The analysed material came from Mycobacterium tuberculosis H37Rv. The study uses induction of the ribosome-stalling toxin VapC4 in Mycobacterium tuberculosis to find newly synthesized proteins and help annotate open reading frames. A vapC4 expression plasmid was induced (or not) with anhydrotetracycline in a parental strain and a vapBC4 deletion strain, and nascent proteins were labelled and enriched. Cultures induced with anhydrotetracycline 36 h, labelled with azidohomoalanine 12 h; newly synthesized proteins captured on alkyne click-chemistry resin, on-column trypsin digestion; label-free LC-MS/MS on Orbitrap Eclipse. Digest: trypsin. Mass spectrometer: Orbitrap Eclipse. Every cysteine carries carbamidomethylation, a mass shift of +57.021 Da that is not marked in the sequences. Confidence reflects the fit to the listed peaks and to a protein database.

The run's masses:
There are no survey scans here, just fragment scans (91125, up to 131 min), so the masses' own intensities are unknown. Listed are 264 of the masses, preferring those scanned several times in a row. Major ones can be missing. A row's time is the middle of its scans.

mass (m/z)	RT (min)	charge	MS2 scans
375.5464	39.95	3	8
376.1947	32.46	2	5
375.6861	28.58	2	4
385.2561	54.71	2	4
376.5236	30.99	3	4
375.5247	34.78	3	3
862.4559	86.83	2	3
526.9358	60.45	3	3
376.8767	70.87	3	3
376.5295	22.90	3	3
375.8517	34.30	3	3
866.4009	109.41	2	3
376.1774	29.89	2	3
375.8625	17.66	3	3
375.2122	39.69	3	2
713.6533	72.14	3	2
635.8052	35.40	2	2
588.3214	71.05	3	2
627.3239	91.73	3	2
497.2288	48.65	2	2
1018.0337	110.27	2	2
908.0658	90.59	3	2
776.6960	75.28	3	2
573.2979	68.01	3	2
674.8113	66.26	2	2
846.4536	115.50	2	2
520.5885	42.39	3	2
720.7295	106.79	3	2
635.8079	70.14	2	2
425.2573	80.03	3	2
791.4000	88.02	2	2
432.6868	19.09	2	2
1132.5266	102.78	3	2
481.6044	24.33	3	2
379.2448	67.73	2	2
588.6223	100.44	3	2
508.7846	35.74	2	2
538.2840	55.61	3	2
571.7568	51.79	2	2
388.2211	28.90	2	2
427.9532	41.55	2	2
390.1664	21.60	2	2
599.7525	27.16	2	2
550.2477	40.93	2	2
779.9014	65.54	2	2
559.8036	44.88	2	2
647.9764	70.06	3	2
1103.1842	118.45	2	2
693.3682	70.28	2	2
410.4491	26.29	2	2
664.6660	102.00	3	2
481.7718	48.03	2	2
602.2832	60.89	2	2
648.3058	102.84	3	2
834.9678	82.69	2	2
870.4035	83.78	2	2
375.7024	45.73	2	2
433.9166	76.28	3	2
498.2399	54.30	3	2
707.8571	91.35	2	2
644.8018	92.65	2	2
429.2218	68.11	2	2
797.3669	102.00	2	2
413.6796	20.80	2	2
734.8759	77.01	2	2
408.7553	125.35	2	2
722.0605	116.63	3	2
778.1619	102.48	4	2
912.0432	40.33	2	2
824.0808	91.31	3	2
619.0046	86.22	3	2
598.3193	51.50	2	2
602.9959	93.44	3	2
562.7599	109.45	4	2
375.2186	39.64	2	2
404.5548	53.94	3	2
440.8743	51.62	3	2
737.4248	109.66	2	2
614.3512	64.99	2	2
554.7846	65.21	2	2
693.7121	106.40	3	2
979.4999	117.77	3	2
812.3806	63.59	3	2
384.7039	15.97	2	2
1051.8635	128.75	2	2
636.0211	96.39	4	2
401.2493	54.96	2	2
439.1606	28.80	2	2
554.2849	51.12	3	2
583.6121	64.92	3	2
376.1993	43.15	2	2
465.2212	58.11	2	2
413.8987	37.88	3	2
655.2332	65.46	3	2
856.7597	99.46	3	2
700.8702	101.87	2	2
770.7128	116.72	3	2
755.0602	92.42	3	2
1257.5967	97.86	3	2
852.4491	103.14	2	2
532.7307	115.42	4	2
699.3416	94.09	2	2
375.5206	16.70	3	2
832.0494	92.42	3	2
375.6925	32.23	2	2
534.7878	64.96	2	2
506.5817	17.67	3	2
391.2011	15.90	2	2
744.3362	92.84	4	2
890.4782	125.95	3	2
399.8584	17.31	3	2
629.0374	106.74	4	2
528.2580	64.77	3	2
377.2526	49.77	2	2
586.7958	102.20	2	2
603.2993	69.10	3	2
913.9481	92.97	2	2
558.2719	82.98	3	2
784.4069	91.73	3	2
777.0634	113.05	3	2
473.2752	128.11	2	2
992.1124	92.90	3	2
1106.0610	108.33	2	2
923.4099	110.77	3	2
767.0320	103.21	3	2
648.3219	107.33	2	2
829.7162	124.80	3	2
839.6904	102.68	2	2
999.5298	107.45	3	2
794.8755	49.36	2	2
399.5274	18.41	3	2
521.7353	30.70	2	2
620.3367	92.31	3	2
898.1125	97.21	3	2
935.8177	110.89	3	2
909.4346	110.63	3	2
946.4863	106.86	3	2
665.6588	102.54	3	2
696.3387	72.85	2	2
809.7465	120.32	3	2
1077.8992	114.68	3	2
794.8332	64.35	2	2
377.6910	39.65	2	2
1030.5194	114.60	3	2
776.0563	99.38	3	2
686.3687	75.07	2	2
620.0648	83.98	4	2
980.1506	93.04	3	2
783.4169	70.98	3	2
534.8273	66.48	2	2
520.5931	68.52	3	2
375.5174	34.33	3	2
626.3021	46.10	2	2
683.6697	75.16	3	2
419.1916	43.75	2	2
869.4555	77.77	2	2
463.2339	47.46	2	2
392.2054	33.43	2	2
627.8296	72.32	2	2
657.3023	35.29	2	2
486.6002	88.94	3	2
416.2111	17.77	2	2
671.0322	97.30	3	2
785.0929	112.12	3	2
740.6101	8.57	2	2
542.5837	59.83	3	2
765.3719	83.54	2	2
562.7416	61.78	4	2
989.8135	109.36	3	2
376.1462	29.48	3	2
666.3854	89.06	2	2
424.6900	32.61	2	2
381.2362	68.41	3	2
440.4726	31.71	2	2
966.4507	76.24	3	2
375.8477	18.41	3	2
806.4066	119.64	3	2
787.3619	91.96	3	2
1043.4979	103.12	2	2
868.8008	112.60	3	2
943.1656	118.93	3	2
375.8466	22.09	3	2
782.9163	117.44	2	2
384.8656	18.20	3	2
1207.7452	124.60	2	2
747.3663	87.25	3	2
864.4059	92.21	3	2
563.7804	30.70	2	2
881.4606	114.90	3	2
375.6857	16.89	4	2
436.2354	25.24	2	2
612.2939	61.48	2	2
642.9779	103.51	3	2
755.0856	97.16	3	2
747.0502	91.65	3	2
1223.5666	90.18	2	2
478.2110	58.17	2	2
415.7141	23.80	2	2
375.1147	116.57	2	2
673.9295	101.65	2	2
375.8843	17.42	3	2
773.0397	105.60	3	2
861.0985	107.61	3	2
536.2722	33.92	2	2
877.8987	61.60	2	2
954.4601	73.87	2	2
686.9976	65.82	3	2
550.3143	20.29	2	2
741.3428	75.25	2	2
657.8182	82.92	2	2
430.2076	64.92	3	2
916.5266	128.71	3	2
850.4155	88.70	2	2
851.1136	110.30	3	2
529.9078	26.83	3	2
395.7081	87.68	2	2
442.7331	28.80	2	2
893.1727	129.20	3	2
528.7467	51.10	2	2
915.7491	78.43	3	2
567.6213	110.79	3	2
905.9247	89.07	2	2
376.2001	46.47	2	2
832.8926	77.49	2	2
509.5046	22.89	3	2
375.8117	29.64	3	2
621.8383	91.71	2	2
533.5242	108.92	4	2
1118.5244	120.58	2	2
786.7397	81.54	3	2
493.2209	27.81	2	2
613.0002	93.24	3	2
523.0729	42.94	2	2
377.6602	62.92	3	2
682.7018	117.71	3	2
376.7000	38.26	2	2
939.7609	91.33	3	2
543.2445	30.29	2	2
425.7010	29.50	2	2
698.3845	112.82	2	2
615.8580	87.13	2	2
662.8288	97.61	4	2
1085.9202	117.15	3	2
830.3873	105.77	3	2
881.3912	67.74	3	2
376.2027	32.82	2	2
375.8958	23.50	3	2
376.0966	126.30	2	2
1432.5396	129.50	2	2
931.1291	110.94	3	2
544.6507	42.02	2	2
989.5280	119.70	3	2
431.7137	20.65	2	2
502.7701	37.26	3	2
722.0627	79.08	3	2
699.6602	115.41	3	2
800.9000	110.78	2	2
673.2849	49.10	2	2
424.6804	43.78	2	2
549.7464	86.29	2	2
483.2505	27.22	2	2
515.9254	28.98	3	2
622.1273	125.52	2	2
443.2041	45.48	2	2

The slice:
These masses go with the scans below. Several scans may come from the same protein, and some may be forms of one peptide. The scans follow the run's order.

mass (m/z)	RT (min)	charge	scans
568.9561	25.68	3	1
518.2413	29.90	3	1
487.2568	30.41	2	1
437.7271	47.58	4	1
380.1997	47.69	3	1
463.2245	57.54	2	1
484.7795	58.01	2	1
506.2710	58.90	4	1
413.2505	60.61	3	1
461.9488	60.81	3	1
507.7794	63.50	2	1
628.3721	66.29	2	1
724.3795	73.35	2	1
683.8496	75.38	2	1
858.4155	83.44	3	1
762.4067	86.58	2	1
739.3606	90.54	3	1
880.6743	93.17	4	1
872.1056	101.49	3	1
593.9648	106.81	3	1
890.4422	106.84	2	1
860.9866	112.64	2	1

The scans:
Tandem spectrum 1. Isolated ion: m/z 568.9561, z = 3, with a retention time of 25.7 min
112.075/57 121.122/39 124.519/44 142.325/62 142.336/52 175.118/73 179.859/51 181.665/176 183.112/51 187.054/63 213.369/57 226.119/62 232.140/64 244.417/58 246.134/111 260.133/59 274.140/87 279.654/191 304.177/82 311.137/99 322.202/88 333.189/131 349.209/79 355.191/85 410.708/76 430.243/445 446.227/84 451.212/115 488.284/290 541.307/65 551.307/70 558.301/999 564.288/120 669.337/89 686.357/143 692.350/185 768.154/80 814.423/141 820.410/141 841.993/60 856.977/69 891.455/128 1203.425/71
Hits: {"ANQHLQQAQQPQTGR": "99%"}
Source protein: UPF0603 protein Rv2345 (Rv2345, P9WFJ5)
Fragment ions: 558.301 y5, 279.654 y5++, 692.350 b6, 686.357 y6, 814.423 y7, 820.410 b7, 333.189 y3, 891.455 b8, 564.288 b5, 451.212 b4, 669.337 y6-NH3, 274.140 b5-NH3++, 446.227 b8++, 410.708 b7++, 175.118 y1, 232.140 y2, 226.119 int. QP

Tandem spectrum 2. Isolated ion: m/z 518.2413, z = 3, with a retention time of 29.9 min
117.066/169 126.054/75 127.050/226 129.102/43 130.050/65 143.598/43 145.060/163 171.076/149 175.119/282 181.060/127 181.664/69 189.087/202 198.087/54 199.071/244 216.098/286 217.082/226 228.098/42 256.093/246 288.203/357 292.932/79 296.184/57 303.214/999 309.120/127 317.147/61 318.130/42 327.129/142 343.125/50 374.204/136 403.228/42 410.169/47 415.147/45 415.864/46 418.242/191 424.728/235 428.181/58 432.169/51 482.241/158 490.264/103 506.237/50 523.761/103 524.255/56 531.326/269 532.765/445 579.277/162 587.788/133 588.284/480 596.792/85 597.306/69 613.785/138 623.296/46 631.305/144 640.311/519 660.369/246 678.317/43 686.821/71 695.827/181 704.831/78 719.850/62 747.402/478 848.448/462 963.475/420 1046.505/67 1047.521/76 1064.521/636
Hits: {"GSESQTDTSELDKR": "99%"}
Source protein: Uncharacterized oxidoreductase Rv1543 (Rv1543, P9WGS1)
Fragment ions: 303.214 y2, 1064.521 y9, 640.311 y11++, 588.284 y10-NH3++, 747.402 y6, 848.448 y7, 532.765 y9++, 963.475 y8, 216.098 int. SQ, 175.119 y1, 531.326 y4, 256.093 b3-H2O, 660.369 y5, 199.071 int. SE-H2O, 424.728 y7++, 127.050 b2-H2O, 217.082 int. SE, 189.087 int. TS, 418.242 y3, 695.827 y12-H2O++, 117.066 a2, 145.060 b2, 482.241 y8++, 171.076 int. TS-H2O, 631.305 y11-H2O++, 374.204 y6++, 587.788 y10-H2O++, 523.761 y9-H2O++, 596.792 y10++, 704.831 y12++, 1046.505 y9-H2O, 317.147 int. SQT, 524.255 y9-NH3++, 198.087 int. SQ-H2O, 343.125 b4-H2O, 143.598 y2-NH3++, 318.130 int. TDT

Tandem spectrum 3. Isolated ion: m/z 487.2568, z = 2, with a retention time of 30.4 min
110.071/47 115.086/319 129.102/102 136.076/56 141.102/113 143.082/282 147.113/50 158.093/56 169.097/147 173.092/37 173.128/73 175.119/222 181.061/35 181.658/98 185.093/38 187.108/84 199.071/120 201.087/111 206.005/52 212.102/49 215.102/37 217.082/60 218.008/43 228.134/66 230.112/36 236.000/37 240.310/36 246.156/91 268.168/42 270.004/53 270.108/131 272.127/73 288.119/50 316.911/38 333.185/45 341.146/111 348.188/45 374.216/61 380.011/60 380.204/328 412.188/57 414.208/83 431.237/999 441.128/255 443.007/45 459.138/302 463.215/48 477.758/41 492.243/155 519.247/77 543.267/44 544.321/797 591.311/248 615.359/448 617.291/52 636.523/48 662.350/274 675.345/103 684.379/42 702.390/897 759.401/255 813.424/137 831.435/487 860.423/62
Hits: {"AAESALGQAR": "99%"}
Source protein: UPF0603 protein Rv2345 (Rv2345, P9WFJ5)
Fragment ions: 431.237 y4, 702.390 y7, 544.321 y5, 831.435 y8, 615.359 y6, 115.086 a2, 143.082 b2, 175.119 y1, 813.424 y8-H2O, 270.108 int. AES-H2O, 199.071 int. ES-H2O, 341.146 b4-H2O, 201.087 int. AE, 246.156 y2, 414.208 y4-NH3, 272.127 b3, 374.216 y3, 217.082 int. ES, 412.188 b5-H2O, 158.093 y1-NH3, 288.119 int. AES, 684.379 y7-H2O, 173.092 int. AE-CO
Probable second peptide in the scan: VDPAVETSR (2+, m/z 487.25): 215.102 b2, 492.243 y4, 591.311 y5, 662.350 y6, 759.401 y7

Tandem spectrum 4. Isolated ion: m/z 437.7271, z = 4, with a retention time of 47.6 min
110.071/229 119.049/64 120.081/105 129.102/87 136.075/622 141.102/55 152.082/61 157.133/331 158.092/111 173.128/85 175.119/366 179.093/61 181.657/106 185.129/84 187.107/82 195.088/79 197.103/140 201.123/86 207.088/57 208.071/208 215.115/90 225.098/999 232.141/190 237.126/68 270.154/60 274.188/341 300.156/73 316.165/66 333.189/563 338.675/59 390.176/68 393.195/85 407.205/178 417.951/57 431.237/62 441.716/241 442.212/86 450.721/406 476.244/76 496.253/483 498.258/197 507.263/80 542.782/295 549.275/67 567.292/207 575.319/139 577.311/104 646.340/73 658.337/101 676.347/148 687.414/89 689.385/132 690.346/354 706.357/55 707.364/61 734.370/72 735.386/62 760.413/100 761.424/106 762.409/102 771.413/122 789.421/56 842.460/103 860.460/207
Hits: {"SHPSVPAHSIAPAYTGR": "99%"}
Source protein: Glutamate decarboxylase (gadB, I6YG46)
Fragment ions: 225.098 b2, 136.075 Y immonium, 333.189 y3, 496.253 y4, 450.721 b9++, 175.119 y1, 157.133 int. IA-CO, 542.782 b11++, 441.716 b9-H2O++, 110.071 H immonium, 567.292 y5, 498.258 b10-H2O++, 232.141 y2, 407.205 b8++, 676.347 b7, 197.103 a2, 158.092 y1-NH3, 577.311 int. PAHSIA, 762.409 y15++, 658.337 b7-H2O, 215.115 y2-NH3, 201.123 int. SI, 173.128 int. SI-CO, 185.129 int. IA, 187.107 int. SV, 507.263 b10++, 549.275 y5-H2O, 316.165 y3-NH3, 735.386 y7, 338.675 b7++, 207.088 b2-H2O

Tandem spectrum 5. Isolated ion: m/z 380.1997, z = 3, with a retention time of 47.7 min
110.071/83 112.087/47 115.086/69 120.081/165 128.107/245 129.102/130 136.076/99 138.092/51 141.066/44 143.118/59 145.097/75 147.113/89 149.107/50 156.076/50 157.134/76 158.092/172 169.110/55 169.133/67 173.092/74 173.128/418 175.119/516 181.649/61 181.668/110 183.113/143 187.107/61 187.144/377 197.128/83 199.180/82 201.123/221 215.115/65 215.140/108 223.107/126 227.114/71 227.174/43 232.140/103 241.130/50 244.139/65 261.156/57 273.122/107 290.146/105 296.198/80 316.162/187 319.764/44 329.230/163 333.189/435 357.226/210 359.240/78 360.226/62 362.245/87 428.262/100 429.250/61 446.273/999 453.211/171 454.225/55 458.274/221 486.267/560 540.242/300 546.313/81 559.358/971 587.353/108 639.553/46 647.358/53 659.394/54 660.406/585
Hits: {"RSLELSYDR": "99%"}
Source protein: Uncharacterized oxidoreductase Rv1543 (Rv1543, P9WGS1)
Fragment ions: 486.267 b4, 175.119 y1, 540.242 y4, 458.274 a4, 357.226 b3, 158.092 y1-NH3, 453.211 y3, 329.230 a3, 273.122 y2-NH3, 290.146 y2, 136.076 Y immonium, 227.114 b2-NH3, 244.139 b2, 112.087 R-NH3 immonium

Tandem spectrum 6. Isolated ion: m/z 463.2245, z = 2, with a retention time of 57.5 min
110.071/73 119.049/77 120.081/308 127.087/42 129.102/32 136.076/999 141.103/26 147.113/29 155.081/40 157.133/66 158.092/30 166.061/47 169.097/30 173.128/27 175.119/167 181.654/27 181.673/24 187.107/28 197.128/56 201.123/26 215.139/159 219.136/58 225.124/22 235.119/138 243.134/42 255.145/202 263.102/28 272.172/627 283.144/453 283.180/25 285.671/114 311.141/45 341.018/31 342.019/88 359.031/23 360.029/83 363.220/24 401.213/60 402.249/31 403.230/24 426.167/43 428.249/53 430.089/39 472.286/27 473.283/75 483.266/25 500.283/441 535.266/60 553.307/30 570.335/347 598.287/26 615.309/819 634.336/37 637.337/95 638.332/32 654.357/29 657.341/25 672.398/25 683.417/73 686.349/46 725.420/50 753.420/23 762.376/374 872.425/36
Hits: {"YFDVEPR": "99%"}
Source protein: Glutamate decarboxylase (gadB, I6YG46)
Fragment ions: 136.076 Y immonium, 615.309 y5, 272.172 y2, 283.144 a2, 500.283 y4, 762.376 y6, 120.081 F immonium, 255.145 y2-NH3, 175.119 y1, 401.213 y3, 311.141 b2, 426.167 b3, 158.092 y1-NH3, 263.102 int. FD, 598.287 y5-NH3

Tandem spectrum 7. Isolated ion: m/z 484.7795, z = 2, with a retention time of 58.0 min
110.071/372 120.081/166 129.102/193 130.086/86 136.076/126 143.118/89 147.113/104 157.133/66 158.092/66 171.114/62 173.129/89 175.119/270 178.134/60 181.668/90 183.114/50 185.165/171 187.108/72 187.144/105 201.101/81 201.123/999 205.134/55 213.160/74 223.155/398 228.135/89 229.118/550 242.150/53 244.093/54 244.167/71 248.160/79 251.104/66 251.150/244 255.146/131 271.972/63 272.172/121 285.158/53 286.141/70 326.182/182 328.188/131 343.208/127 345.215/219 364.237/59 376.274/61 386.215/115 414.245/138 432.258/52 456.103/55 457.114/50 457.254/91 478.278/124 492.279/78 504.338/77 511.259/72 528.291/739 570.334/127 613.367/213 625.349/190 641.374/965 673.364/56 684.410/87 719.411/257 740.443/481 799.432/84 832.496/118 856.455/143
Hits: {"DLVINAPAR": "98%"}
Source protein: UPF0603 protein Rv2345 (Rv2345, P9WFJ5)
Fragment ions: 201.123 a2, 641.374 y6, 528.291 y5, 229.118 b2, 740.443 y7, 175.119 y1, 326.182 y3-NH3, 185.165 int. LV-CO, 414.245 y4, 328.188 b3, 343.208 y3, 228.135 int. IN, 213.160 int. LV, 511.259 y5-NH3, 158.092 y1-NH3
Probable second peptide in the scan: HIINFPTK (2+, m/z 485.28): 147.113 y1, 248.160 y2, 251.150 b2, 345.215 y3, 364.237 b3, 478.278 b4, 492.279 y4, 625.349 b5, 719.411 y6, 832.496 y7

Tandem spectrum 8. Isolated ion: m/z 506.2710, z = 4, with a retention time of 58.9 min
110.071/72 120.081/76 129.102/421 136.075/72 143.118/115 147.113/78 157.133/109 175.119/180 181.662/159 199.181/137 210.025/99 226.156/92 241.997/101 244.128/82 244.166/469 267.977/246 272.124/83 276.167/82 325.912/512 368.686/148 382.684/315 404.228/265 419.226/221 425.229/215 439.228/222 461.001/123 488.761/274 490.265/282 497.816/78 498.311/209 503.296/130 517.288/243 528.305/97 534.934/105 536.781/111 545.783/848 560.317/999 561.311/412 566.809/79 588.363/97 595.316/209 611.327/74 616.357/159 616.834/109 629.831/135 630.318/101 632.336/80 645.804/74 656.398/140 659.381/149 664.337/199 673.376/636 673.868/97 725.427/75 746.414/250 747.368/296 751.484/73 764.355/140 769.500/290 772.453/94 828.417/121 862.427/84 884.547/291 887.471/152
Hits: {"ERHFGHIVNVSSVGVQTR": "99%"}
Source protein: Uncharacterized oxidoreductase Rv1543 (Rv1543, P9WGS1)
Fragment ions: 560.317 y5, 545.783 b9++, 382.684 b6++, 488.761 b8++, 404.228 y3, 746.414 y7, 439.228 b7++, 595.316 b10++, 175.119 y1, 659.381 y6, 764.355 b6, 629.831 b11-H2O++, 503.296 y4, 536.781 b9-H2O++, 630.318 b11-NH3++, 276.167 y2, 244.128 int. SVG, 120.081 F immonium, 110.071 H immonium
Probable second peptide in the scan: RVGFGVGVDAAAGSAGK (3+, m/z 506.94): 147.113 y1, 419.226 y5, 490.265 y6, 517.288 b5, 616.357 b6, 632.336 y8, 673.376 b7, 747.368 y9, 772.453 b8, 887.471 b9

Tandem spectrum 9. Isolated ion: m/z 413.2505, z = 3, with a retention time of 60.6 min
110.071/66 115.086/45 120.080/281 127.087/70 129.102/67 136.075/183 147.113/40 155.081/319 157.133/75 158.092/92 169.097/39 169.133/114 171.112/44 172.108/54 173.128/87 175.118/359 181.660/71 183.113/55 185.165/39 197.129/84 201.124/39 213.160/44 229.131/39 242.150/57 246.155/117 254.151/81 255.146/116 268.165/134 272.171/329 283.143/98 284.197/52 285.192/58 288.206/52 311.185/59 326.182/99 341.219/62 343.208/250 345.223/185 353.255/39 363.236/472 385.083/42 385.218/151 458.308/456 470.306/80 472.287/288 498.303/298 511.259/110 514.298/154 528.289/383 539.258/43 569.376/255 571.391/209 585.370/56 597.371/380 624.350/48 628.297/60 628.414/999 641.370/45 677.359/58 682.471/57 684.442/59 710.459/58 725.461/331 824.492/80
Against scan 7, the neutral mass is about 269.19 Da heavier. Recurring here: scan 7's y1, y3, y5 and y6. Moved by the same mass: scan 7's b2 to 498.303 (b4 here), b3 to 597.371 (b5 here).
Hits: {"LRDLVINAPAR": "99%"}
Source protein: UPF0603 protein Rv2345 (Rv2345, P9WFJ5)
Fragment ions: 528.289 y5, 597.371 b5, 175.118 y1, 498.303 b4, 569.376 a5, 343.208 y3, 385.218 b3, 246.155 y2, 511.259 y5-NH3, 326.182 y3-NH3, 158.092 y1-NH3, 824.492 b7, 470.306 a4, 127.087 b2-NH3++, 710.459 b6, 172.108 y3++, 624.350 y6-NH3, 641.370 y6, 229.131 y2-NH3
Probable second peptide in the scan: VPGIIVAR (2+, m/z 412.77): 197.129 b2, 254.151 b3, 345.223 y3, 458.308 y4, 571.391 y5, 628.414 y6, 725.461 y7

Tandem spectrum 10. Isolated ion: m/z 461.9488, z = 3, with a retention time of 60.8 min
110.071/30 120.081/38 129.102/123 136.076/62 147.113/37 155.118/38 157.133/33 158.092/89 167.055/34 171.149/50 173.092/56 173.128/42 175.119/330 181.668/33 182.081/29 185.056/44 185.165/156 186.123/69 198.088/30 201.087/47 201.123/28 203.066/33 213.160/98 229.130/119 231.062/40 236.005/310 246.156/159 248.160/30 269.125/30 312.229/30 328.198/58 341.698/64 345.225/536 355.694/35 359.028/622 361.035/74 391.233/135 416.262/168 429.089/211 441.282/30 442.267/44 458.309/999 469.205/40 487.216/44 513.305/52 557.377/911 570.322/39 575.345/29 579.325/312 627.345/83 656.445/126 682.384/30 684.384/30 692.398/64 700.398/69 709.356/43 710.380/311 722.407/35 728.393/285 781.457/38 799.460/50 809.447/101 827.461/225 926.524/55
Hits: {"KIAEAGGTVVLVAR": "99%"}
Source protein: Uncharacterized oxidoreductase Rv1543 (Rv1543, P9WGS1)
Fragment ions: 458.309 y4, 557.377 y5, 345.225 y3, 175.119 y1, 710.380 b8-H2O, 728.393 b8, 827.461 b9, 246.156 y2, 185.165 int. VL-CO, 656.445 y6, 229.130 y2-NH3, 809.447 b9-H2O, 213.160 int. VL, 158.092 y1-NH3, 627.345 b7, 700.398 a8, 328.198 y3-NH3, 173.092 int. AE-CO, 926.524 b10, 513.305 b5, 201.087 int. AE, 442.267 b4, 173.128 int. TV-CO, 570.322 b6, 355.694 b8-H2O++, 441.282 y4-NH3, 312.229 int. VVL, 201.123 int. TV

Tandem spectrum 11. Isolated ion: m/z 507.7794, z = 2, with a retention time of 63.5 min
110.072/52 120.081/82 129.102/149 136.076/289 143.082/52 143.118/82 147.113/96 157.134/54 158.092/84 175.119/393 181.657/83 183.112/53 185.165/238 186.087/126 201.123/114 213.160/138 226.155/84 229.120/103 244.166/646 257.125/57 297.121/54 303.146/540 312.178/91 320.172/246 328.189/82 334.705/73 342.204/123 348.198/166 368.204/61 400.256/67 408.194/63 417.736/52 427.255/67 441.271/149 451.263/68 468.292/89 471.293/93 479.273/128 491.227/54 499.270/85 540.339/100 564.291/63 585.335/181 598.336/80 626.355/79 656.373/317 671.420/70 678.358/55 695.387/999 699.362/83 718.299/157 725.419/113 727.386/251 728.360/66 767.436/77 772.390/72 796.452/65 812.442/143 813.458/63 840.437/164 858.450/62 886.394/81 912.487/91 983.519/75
Hits: {"YRPFYLR": "95%"}
Source protein: Uncharacterized oxidoreductase Rv1543 (Rv1543, P9WGS1)
Fragment ions: 695.387 y5, 303.146 b2-NH3, 175.119 y1, 136.076 Y immonium, 320.172 b2, 348.198 y5++, 840.437 b6, 812.442 a6, 499.270 prec-NH3++, 158.092 y1-NH3, 120.081 F immonium, 598.336 y4, 451.263 y3, 408.194 int. PFY, 564.291 b4, 678.358 y5-NH3, 417.736 y6-NH3++
Probable second peptide in the scan: IVEVVAGGAAANAGVPK (3+, m/z 508.29): 147.113 y1, 213.160 b2, 244.166 y2, 342.204 b3, 400.256 y4, 441.271 b4, 471.293 y5, 540.339 b5, 585.335 y6, 656.373 y7, 725.419 b8, 796.452 b9, 912.487 y11

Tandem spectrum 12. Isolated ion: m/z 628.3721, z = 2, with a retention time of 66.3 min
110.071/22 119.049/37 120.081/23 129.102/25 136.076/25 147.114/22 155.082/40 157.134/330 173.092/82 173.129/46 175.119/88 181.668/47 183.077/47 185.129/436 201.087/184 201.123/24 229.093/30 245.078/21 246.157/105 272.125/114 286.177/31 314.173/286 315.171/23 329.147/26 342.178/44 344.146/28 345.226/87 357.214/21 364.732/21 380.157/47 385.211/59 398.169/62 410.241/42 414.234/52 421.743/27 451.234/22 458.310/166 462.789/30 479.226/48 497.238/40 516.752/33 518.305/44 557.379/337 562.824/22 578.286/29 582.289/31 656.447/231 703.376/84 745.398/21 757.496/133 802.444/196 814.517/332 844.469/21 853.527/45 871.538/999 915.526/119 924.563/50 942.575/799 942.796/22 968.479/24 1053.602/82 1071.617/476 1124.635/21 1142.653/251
Against scan 10, this peptide measures about 128.09 Da lighter. The peaks in common include scan 10's y1, y2, y3, y4, y5 and y6. Moved by the same mass: scan 10's b4 to 314.173 (b3 here), b5 to 385.211 (b4 here).
Hits: {"IAEAGGTVVLVAR": "99%"}
Source protein: Uncharacterized oxidoreductase Rv1543 (Rv1543, P9WGS1)
Fragment ions: 871.538 y9, 942.575 y10, 1071.617 y11, 185.129 b2, 557.379 y5, 814.517 y8, 157.134 a2, 314.173 b3, 1142.653 y12, 656.447 y6, 201.087 int. AE, 458.310 y4, 757.496 y7, 272.125 int. AEA, 246.157 y2, 175.119 y1, 345.226 y3, 173.092 int. AE-CO, 1053.602 y11-H2O, 385.211 b4, 924.563 y10-H2O, 183.077 int. AE-H2O, 173.129 int. TV-CO, 853.527 y9-H2O, 286.177 a3, 582.289 b7-H2O, 462.789 y10-H2O++, 329.147 int. AEAG, 201.123 int. TV, 562.824 y12-H2O++, 357.214 a4, 1124.635 y12-H2O
Probable second peptide in the scan: GGNLIVTEQGIR (2+, m/z 628.85): 229.093 b3, 342.178 b4, 703.376 y6, 802.444 y7, 915.526 y8

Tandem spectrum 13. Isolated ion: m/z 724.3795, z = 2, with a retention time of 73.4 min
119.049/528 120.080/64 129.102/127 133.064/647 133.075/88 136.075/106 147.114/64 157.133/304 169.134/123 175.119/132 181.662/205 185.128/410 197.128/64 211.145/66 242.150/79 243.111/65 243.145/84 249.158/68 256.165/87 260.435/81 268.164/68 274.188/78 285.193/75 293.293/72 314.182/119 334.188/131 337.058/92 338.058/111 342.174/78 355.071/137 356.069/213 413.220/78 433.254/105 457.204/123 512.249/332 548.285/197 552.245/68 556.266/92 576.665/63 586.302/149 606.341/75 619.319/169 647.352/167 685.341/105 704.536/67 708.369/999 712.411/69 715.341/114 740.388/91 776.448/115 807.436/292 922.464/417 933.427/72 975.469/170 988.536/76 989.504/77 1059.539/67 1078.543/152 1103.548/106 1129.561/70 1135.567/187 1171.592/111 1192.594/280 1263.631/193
Hits: {"LAAGGGVDVPVHVDAA": "99%"}
Source protein: Glutamate decarboxylase (gadB, I6YG46)
Fragment ions: 708.369 y7, 922.464 y9, 185.128 b2, 512.249 y5, 157.133 a2, 807.436 y8, 1192.594 y13, 548.285 int. PVHVD, 1263.631 y14, 1135.567 y12, 619.319 int. PVHVDA, 1078.543 y11, 334.188 int. PVH, 433.254 int. VPVH, 740.388 b9, 256.165 b3

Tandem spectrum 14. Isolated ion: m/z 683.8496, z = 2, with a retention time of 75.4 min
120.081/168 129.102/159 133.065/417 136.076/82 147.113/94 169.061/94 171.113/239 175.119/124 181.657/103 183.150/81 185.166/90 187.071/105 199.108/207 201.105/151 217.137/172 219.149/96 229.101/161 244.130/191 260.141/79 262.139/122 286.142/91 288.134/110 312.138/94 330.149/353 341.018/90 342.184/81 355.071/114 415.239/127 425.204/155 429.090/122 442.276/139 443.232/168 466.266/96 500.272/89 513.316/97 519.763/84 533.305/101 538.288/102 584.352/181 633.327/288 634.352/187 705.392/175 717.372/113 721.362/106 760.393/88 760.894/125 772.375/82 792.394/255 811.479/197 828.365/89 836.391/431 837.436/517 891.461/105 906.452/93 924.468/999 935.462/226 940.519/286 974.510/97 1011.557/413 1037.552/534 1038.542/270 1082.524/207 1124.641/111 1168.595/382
Hits: {"TPMISPTTIYDK": "99%"}
Source protein: Uncharacterized oxidoreductase Rv1543 (Rv1543, P9WGS1)
Fragment ions: 924.468 y8, 1037.552 y9, 837.436 y7, 1168.595 y10, 330.149 b3, 633.327 y11++, 171.113 a2, 199.108 b2, 244.130 y2-H2O, 443.232 b4, 129.102 y1-H2O, 425.204 y3, 415.239 a4, 262.139 y2, 538.288 y4, 312.138 b3-H2O, 147.113 y1, 906.452 y8-H2O, 286.142 int. SPT, 136.076 Y immonium, 342.184 int. PMI
Probable second peptide in the scan: SGVLAEQVAAGPLR (2+, m/z 684.39): 175.119 y1, 442.276 y4, 513.316 y5, 584.352 y6, 811.479 y8, 940.519 y9, 1011.557 y10, 1124.641 y11

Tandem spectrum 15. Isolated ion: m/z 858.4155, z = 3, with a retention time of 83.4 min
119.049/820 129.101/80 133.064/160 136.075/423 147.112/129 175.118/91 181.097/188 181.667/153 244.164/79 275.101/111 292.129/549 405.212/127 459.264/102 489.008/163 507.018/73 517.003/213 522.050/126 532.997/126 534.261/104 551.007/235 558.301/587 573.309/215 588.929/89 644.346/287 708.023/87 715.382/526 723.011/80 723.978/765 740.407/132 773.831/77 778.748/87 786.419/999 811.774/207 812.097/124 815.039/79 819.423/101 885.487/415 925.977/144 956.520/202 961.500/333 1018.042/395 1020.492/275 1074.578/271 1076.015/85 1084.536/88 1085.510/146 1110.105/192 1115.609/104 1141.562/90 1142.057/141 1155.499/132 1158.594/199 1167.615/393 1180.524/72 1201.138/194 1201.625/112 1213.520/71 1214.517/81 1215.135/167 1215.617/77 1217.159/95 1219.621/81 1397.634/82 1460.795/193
Hits: {"YQIEPALHDGDYSGAAVAAANGLNR": "99%"}
Source protein: UPF0603 protein Rv2345 (Rv2345, P9WFJ5)
Fragment ions: 786.419 y8, 292.129 b2, 715.382 y7, 136.075 Y immonium, 885.487 y9, 644.346 y6, 1020.492 y21++, 573.309 y5, 956.520 y10, 1142.057 y23++ iso1, 405.212 b3, 275.101 b2-NH3, 534.261 int. PALHD, 459.264 y4, 175.118 y1, 1141.562 y23++, 1076.015 y22-H2O++

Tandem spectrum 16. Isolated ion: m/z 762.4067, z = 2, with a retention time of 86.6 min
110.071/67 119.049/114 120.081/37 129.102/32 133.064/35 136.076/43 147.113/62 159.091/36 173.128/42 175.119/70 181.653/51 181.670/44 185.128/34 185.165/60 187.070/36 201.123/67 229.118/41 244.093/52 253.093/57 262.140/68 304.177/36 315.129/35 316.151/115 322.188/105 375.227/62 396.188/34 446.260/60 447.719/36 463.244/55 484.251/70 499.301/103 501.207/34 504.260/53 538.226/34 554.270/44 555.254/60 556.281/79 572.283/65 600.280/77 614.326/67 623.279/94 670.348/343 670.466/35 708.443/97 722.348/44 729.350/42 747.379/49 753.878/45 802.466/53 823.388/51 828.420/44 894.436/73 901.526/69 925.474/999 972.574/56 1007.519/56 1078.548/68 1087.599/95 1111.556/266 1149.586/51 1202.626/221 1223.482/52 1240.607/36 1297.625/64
Hits: {"ALHDDAVTALAALDK": "99%"}
Source protein: Glutamate decarboxylase (gadB, I6YG46)
Fragment ions: 670.348 y13++, 1202.626 y12, 322.188 b3, 1087.599 y11, 623.279 b6, 894.436 b9, 901.526 y9, 1078.548 b11, 262.140 y2, 110.071 H immonium, 375.227 y3, 147.113 y1, 446.260 y4, 1007.519 b10, 972.574 y10, 504.260 b10++, 802.466 y8, 823.388 b8, 1149.586 b12, 722.348 b7, 447.719 b9++, 304.177 b3-H2O, 185.128 b2, 129.102 y1-H2O

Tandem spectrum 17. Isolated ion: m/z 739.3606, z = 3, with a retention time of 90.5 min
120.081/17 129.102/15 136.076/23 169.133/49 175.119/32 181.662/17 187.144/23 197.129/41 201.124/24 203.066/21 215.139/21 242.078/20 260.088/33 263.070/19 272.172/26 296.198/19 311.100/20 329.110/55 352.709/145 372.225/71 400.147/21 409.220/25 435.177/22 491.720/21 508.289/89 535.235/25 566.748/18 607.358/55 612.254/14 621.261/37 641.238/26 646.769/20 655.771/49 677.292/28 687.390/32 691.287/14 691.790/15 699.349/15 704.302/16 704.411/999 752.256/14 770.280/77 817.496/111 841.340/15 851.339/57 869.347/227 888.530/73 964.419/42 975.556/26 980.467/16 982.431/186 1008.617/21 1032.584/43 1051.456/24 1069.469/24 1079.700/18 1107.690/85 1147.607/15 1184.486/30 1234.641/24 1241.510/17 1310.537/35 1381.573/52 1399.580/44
Hits: {"EVDHCEVISDGSAIPVVSFR": "99%"}
Source protein: Glutamate decarboxylase (gadB, I6YG46)
Fragment ions: 704.411 y6, 869.347 b7, 982.431 b8, 352.709 y6++, 817.496 y7, 508.289 y4, 770.280 b6, 888.530 y8, 851.339 b7-H2O, 607.358 y5, 1381.573 b13-H2O, 169.133 int. PV-CO, 655.771 b12-H2O++, 1399.580 b13, 1032.584 y10, 964.419 b8-H2O, 197.129 int. PV, 621.261 b11++, 1310.537 b12-H2O, 260.088 int. SDG, 175.119 y1, 687.390 y6-NH3, 1184.486 b10, 641.238 b5, 975.556 y9, 409.220 y3, 535.235 b9++, 1051.456 b9-H2O, 1069.469 b9, 1234.641 y12, 201.124 a2, 435.177 b7++, 203.066 int. SD, 491.720 b8++, 242.078 int. SDG-H2O, 296.198 int. PVV, 1241.510 b11, 120.081 F immonium, 1147.607 y11, 691.790 b13-H2O++ iso1, 691.287 b13-H2O++, 612.254 b11-H2O++

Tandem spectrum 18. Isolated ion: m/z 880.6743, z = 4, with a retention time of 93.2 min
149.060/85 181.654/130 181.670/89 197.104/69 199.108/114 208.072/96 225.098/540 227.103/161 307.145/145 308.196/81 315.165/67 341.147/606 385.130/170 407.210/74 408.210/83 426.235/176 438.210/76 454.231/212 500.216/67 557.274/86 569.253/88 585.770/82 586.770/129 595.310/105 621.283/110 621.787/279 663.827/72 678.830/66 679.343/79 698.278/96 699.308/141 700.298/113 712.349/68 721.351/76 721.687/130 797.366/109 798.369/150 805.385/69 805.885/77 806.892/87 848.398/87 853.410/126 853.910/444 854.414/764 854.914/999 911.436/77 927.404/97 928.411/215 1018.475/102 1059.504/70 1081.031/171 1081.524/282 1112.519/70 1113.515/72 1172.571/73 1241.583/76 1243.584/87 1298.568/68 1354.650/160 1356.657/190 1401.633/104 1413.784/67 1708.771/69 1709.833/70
Hits: unidentified

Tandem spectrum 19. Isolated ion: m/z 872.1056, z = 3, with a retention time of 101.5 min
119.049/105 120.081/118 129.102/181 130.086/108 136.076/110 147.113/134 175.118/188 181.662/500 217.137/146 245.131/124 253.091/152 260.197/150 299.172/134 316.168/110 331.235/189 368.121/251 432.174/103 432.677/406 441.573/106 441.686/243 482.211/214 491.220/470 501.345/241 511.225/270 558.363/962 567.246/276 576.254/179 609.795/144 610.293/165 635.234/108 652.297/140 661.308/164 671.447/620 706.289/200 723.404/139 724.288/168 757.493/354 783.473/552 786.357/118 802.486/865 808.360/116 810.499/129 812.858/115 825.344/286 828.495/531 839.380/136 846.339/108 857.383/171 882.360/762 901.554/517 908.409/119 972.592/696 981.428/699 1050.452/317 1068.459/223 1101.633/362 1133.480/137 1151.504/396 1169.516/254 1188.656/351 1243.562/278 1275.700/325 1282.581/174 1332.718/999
Hits: {"DHDPTSATGVSTIGSSEAVMLGGLALK": "99%"}
Source protein: Glutamate decarboxylase (gadB, I6YG46)
Fragment ions: 1332.718 y14, 558.363 y6, 802.486 y8, 882.360 b9, 981.428 b10, 972.592 y10, 671.447 y7, 901.554 y9, 491.220 b10++, 432.677 b9-H2O++, 1151.504 b12-H2O, 1101.633 y11, 1188.656 y12, 1275.700 y13, 1050.452 b11-H2O, 825.344 b8, 1169.516 b12, 368.121 b3, 441.686 b9++, 501.345 y5, 1068.459 b11, 482.211 b10-H2O++, 706.289 b7-H2O, 331.235 y3, 129.102 y1-H2O, 576.254 b12-H2O++, 1282.581 b13, 857.383 b18++, 724.288 b7, 661.308 b14-H2O++, 253.091 b2, 260.197 y2, 217.137 int. ML-CO, 723.404 y15++, 299.172 int. GGLA, 147.113 y1, 245.131 int. ML, 812.858 b17-H2O++, 130.086 y1-NH3, 635.234 b6-H2O

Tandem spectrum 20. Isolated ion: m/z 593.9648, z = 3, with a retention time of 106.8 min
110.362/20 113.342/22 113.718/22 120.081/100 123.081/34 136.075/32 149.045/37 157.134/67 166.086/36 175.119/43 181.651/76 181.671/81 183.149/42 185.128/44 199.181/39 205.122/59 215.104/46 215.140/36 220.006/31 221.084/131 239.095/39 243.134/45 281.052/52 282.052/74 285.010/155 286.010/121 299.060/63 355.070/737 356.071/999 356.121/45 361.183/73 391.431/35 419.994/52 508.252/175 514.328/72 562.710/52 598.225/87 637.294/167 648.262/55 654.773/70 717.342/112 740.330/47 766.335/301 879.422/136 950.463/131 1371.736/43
Hits: {"TSTNELALAIEEFGER": "99%"}
Source protein: UPF0603 protein Rv2345 (Rv2345, P9WFJ5)
Fragment ions: 766.335 y6, 508.252 y4, 637.294 y5, 879.422 y7, 950.463 y8, 717.342 b7, 120.081 F immonium, 361.183 y3, 175.119 y1

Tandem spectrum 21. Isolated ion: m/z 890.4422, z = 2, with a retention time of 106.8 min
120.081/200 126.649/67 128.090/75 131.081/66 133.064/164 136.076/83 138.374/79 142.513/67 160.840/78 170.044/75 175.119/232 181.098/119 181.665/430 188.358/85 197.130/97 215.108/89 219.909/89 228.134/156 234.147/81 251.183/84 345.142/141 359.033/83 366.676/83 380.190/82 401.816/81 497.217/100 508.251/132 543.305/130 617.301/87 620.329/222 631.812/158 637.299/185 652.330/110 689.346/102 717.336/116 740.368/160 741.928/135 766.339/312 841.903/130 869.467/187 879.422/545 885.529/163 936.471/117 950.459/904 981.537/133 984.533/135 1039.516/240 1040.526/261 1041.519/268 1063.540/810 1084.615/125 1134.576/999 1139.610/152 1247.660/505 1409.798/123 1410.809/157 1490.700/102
The same neutral mass as scan 20, in a different charge state and at about the same time. Shared peaks include scan 20's b7, y1, y4, y5, y6, y7 and y8.
Hits: {"TSTNELALAIEEFGER": "99%"}
Source protein: UPF0603 protein Rv2345 (Rv2345, P9WFJ5)
Fragment ions: 1134.576 y10, 950.459 y8, 1063.540 y9, 879.422 y7, 1247.660 y11, 766.339 y6, 175.119 y1, 120.081 F immonium, 637.299 y5, 345.142 int. TNE, 508.251 y4, 717.336 b7, 689.346 a7

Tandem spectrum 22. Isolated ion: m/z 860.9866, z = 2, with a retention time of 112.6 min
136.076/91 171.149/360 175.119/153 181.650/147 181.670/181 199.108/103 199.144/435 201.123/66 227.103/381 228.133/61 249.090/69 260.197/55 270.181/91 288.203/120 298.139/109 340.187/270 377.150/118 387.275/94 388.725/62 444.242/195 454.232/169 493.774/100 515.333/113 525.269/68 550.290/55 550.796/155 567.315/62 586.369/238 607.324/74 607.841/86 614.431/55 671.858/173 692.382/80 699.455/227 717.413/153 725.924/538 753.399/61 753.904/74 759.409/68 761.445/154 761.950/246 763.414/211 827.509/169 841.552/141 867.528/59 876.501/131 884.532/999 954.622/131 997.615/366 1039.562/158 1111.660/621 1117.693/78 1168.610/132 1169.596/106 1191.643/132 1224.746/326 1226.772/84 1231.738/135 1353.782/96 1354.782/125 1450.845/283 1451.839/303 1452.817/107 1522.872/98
Hits: {"TM[+15.9949]QLNYLGAVQLILK": "90%"}
Source protein: Uncharacterized oxidoreductase Rv1543 (Rv1543, P9WGS1)
Fragment ions: 841.552 y8, 1231.738 y11, 954.622 y9, 377.150 b3, 136.076 Y immonium, 1117.693 y10, 249.090 b2, 614.431 y5, 260.197 y2
Probable second peptide in the scan: VVAPELNLGQLAQVLR (2+, m/z 860.51): 175.119 y1, 199.144 b2, 270.181 b3, 288.203 y2, 515.333 y4, 586.369 y5, 699.455 y6, 827.509 y7, 884.532 y8, 997.615 y9, 1111.660 y10, 1224.746 y11, 1353.782 y12, 1450.845 y13

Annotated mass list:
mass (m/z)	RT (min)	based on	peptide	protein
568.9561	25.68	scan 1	ANQHLQQAQQPQTGR	Rv2345
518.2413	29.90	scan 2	GSESQTDTSELDKR	Rv1543
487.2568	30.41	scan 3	AAESALGQAR	Rv2345
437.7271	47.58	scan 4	SHPSVPAHSIAPAYTGR	gadB
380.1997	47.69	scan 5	RSLELSYDR	Rv1543
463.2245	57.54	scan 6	YFDVEPR	gadB
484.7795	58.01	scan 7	DLVINAPAR	Rv2345
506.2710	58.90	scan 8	ERHFGHIVNVSSVGVQTR	Rv1543
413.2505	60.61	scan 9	LRDLVINAPAR	Rv2345
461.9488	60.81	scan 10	KIAEAGGTVVLVAR	Rv1543
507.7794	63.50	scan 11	YRPFYLR	Rv1543
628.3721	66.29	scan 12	IAEAGGTVVLVAR	Rv1543
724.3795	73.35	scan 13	LAAGGGVDVPVHVDAA	gadB
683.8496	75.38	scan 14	TPMISPTTIYDK	Rv1543
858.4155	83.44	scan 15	YQIEPALHDGDYSGAAVAAANGLNR	Rv2345
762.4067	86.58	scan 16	ALHDDAVTALAALDK	gadB
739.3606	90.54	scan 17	EVDHCEVISDGSAIPVVSFR	gadB
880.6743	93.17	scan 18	unassigned	-
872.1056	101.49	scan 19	DHDPTSATGVSTIGSSEAVMLGGLALK	gadB
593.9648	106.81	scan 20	TSTNELALAIEEFGER	Rv2345
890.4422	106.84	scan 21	TSTNELALAIEEFGER	Rv2345
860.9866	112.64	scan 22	TM[+15.9949]QLNYLGAVQLILK	Rv1543

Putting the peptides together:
- Scans 1, 3, 7, 9, 15, 20 and 21: 6 peptides of UPF0603 protein Rv2345 (Rv2345, P9WFJ5). These scans cover residues 130-154, 233-248, 313-323, 402-411 and 445-459 of its 660 residues.
- Scans 2, 5, 8, 10, 11, 12, 14 and 22: 8 peptides of Uncharacterized oxidoreductase Rv1543 (Rv1543, P9WGS1). These scans cover residues 30-36, 72-85, 147-155, 162-176, 183-200, 242-253 and 315-328 of its 341 residues.
- Scans 4, 6, 13, 16, 17 and 19: 6 peptides of Glutamate decarboxylase (gadB, I6YG46). These scans cover residues 4-20, 114-140, 173-179, 231-246, 360-379 and 432-446 of its 460 residues.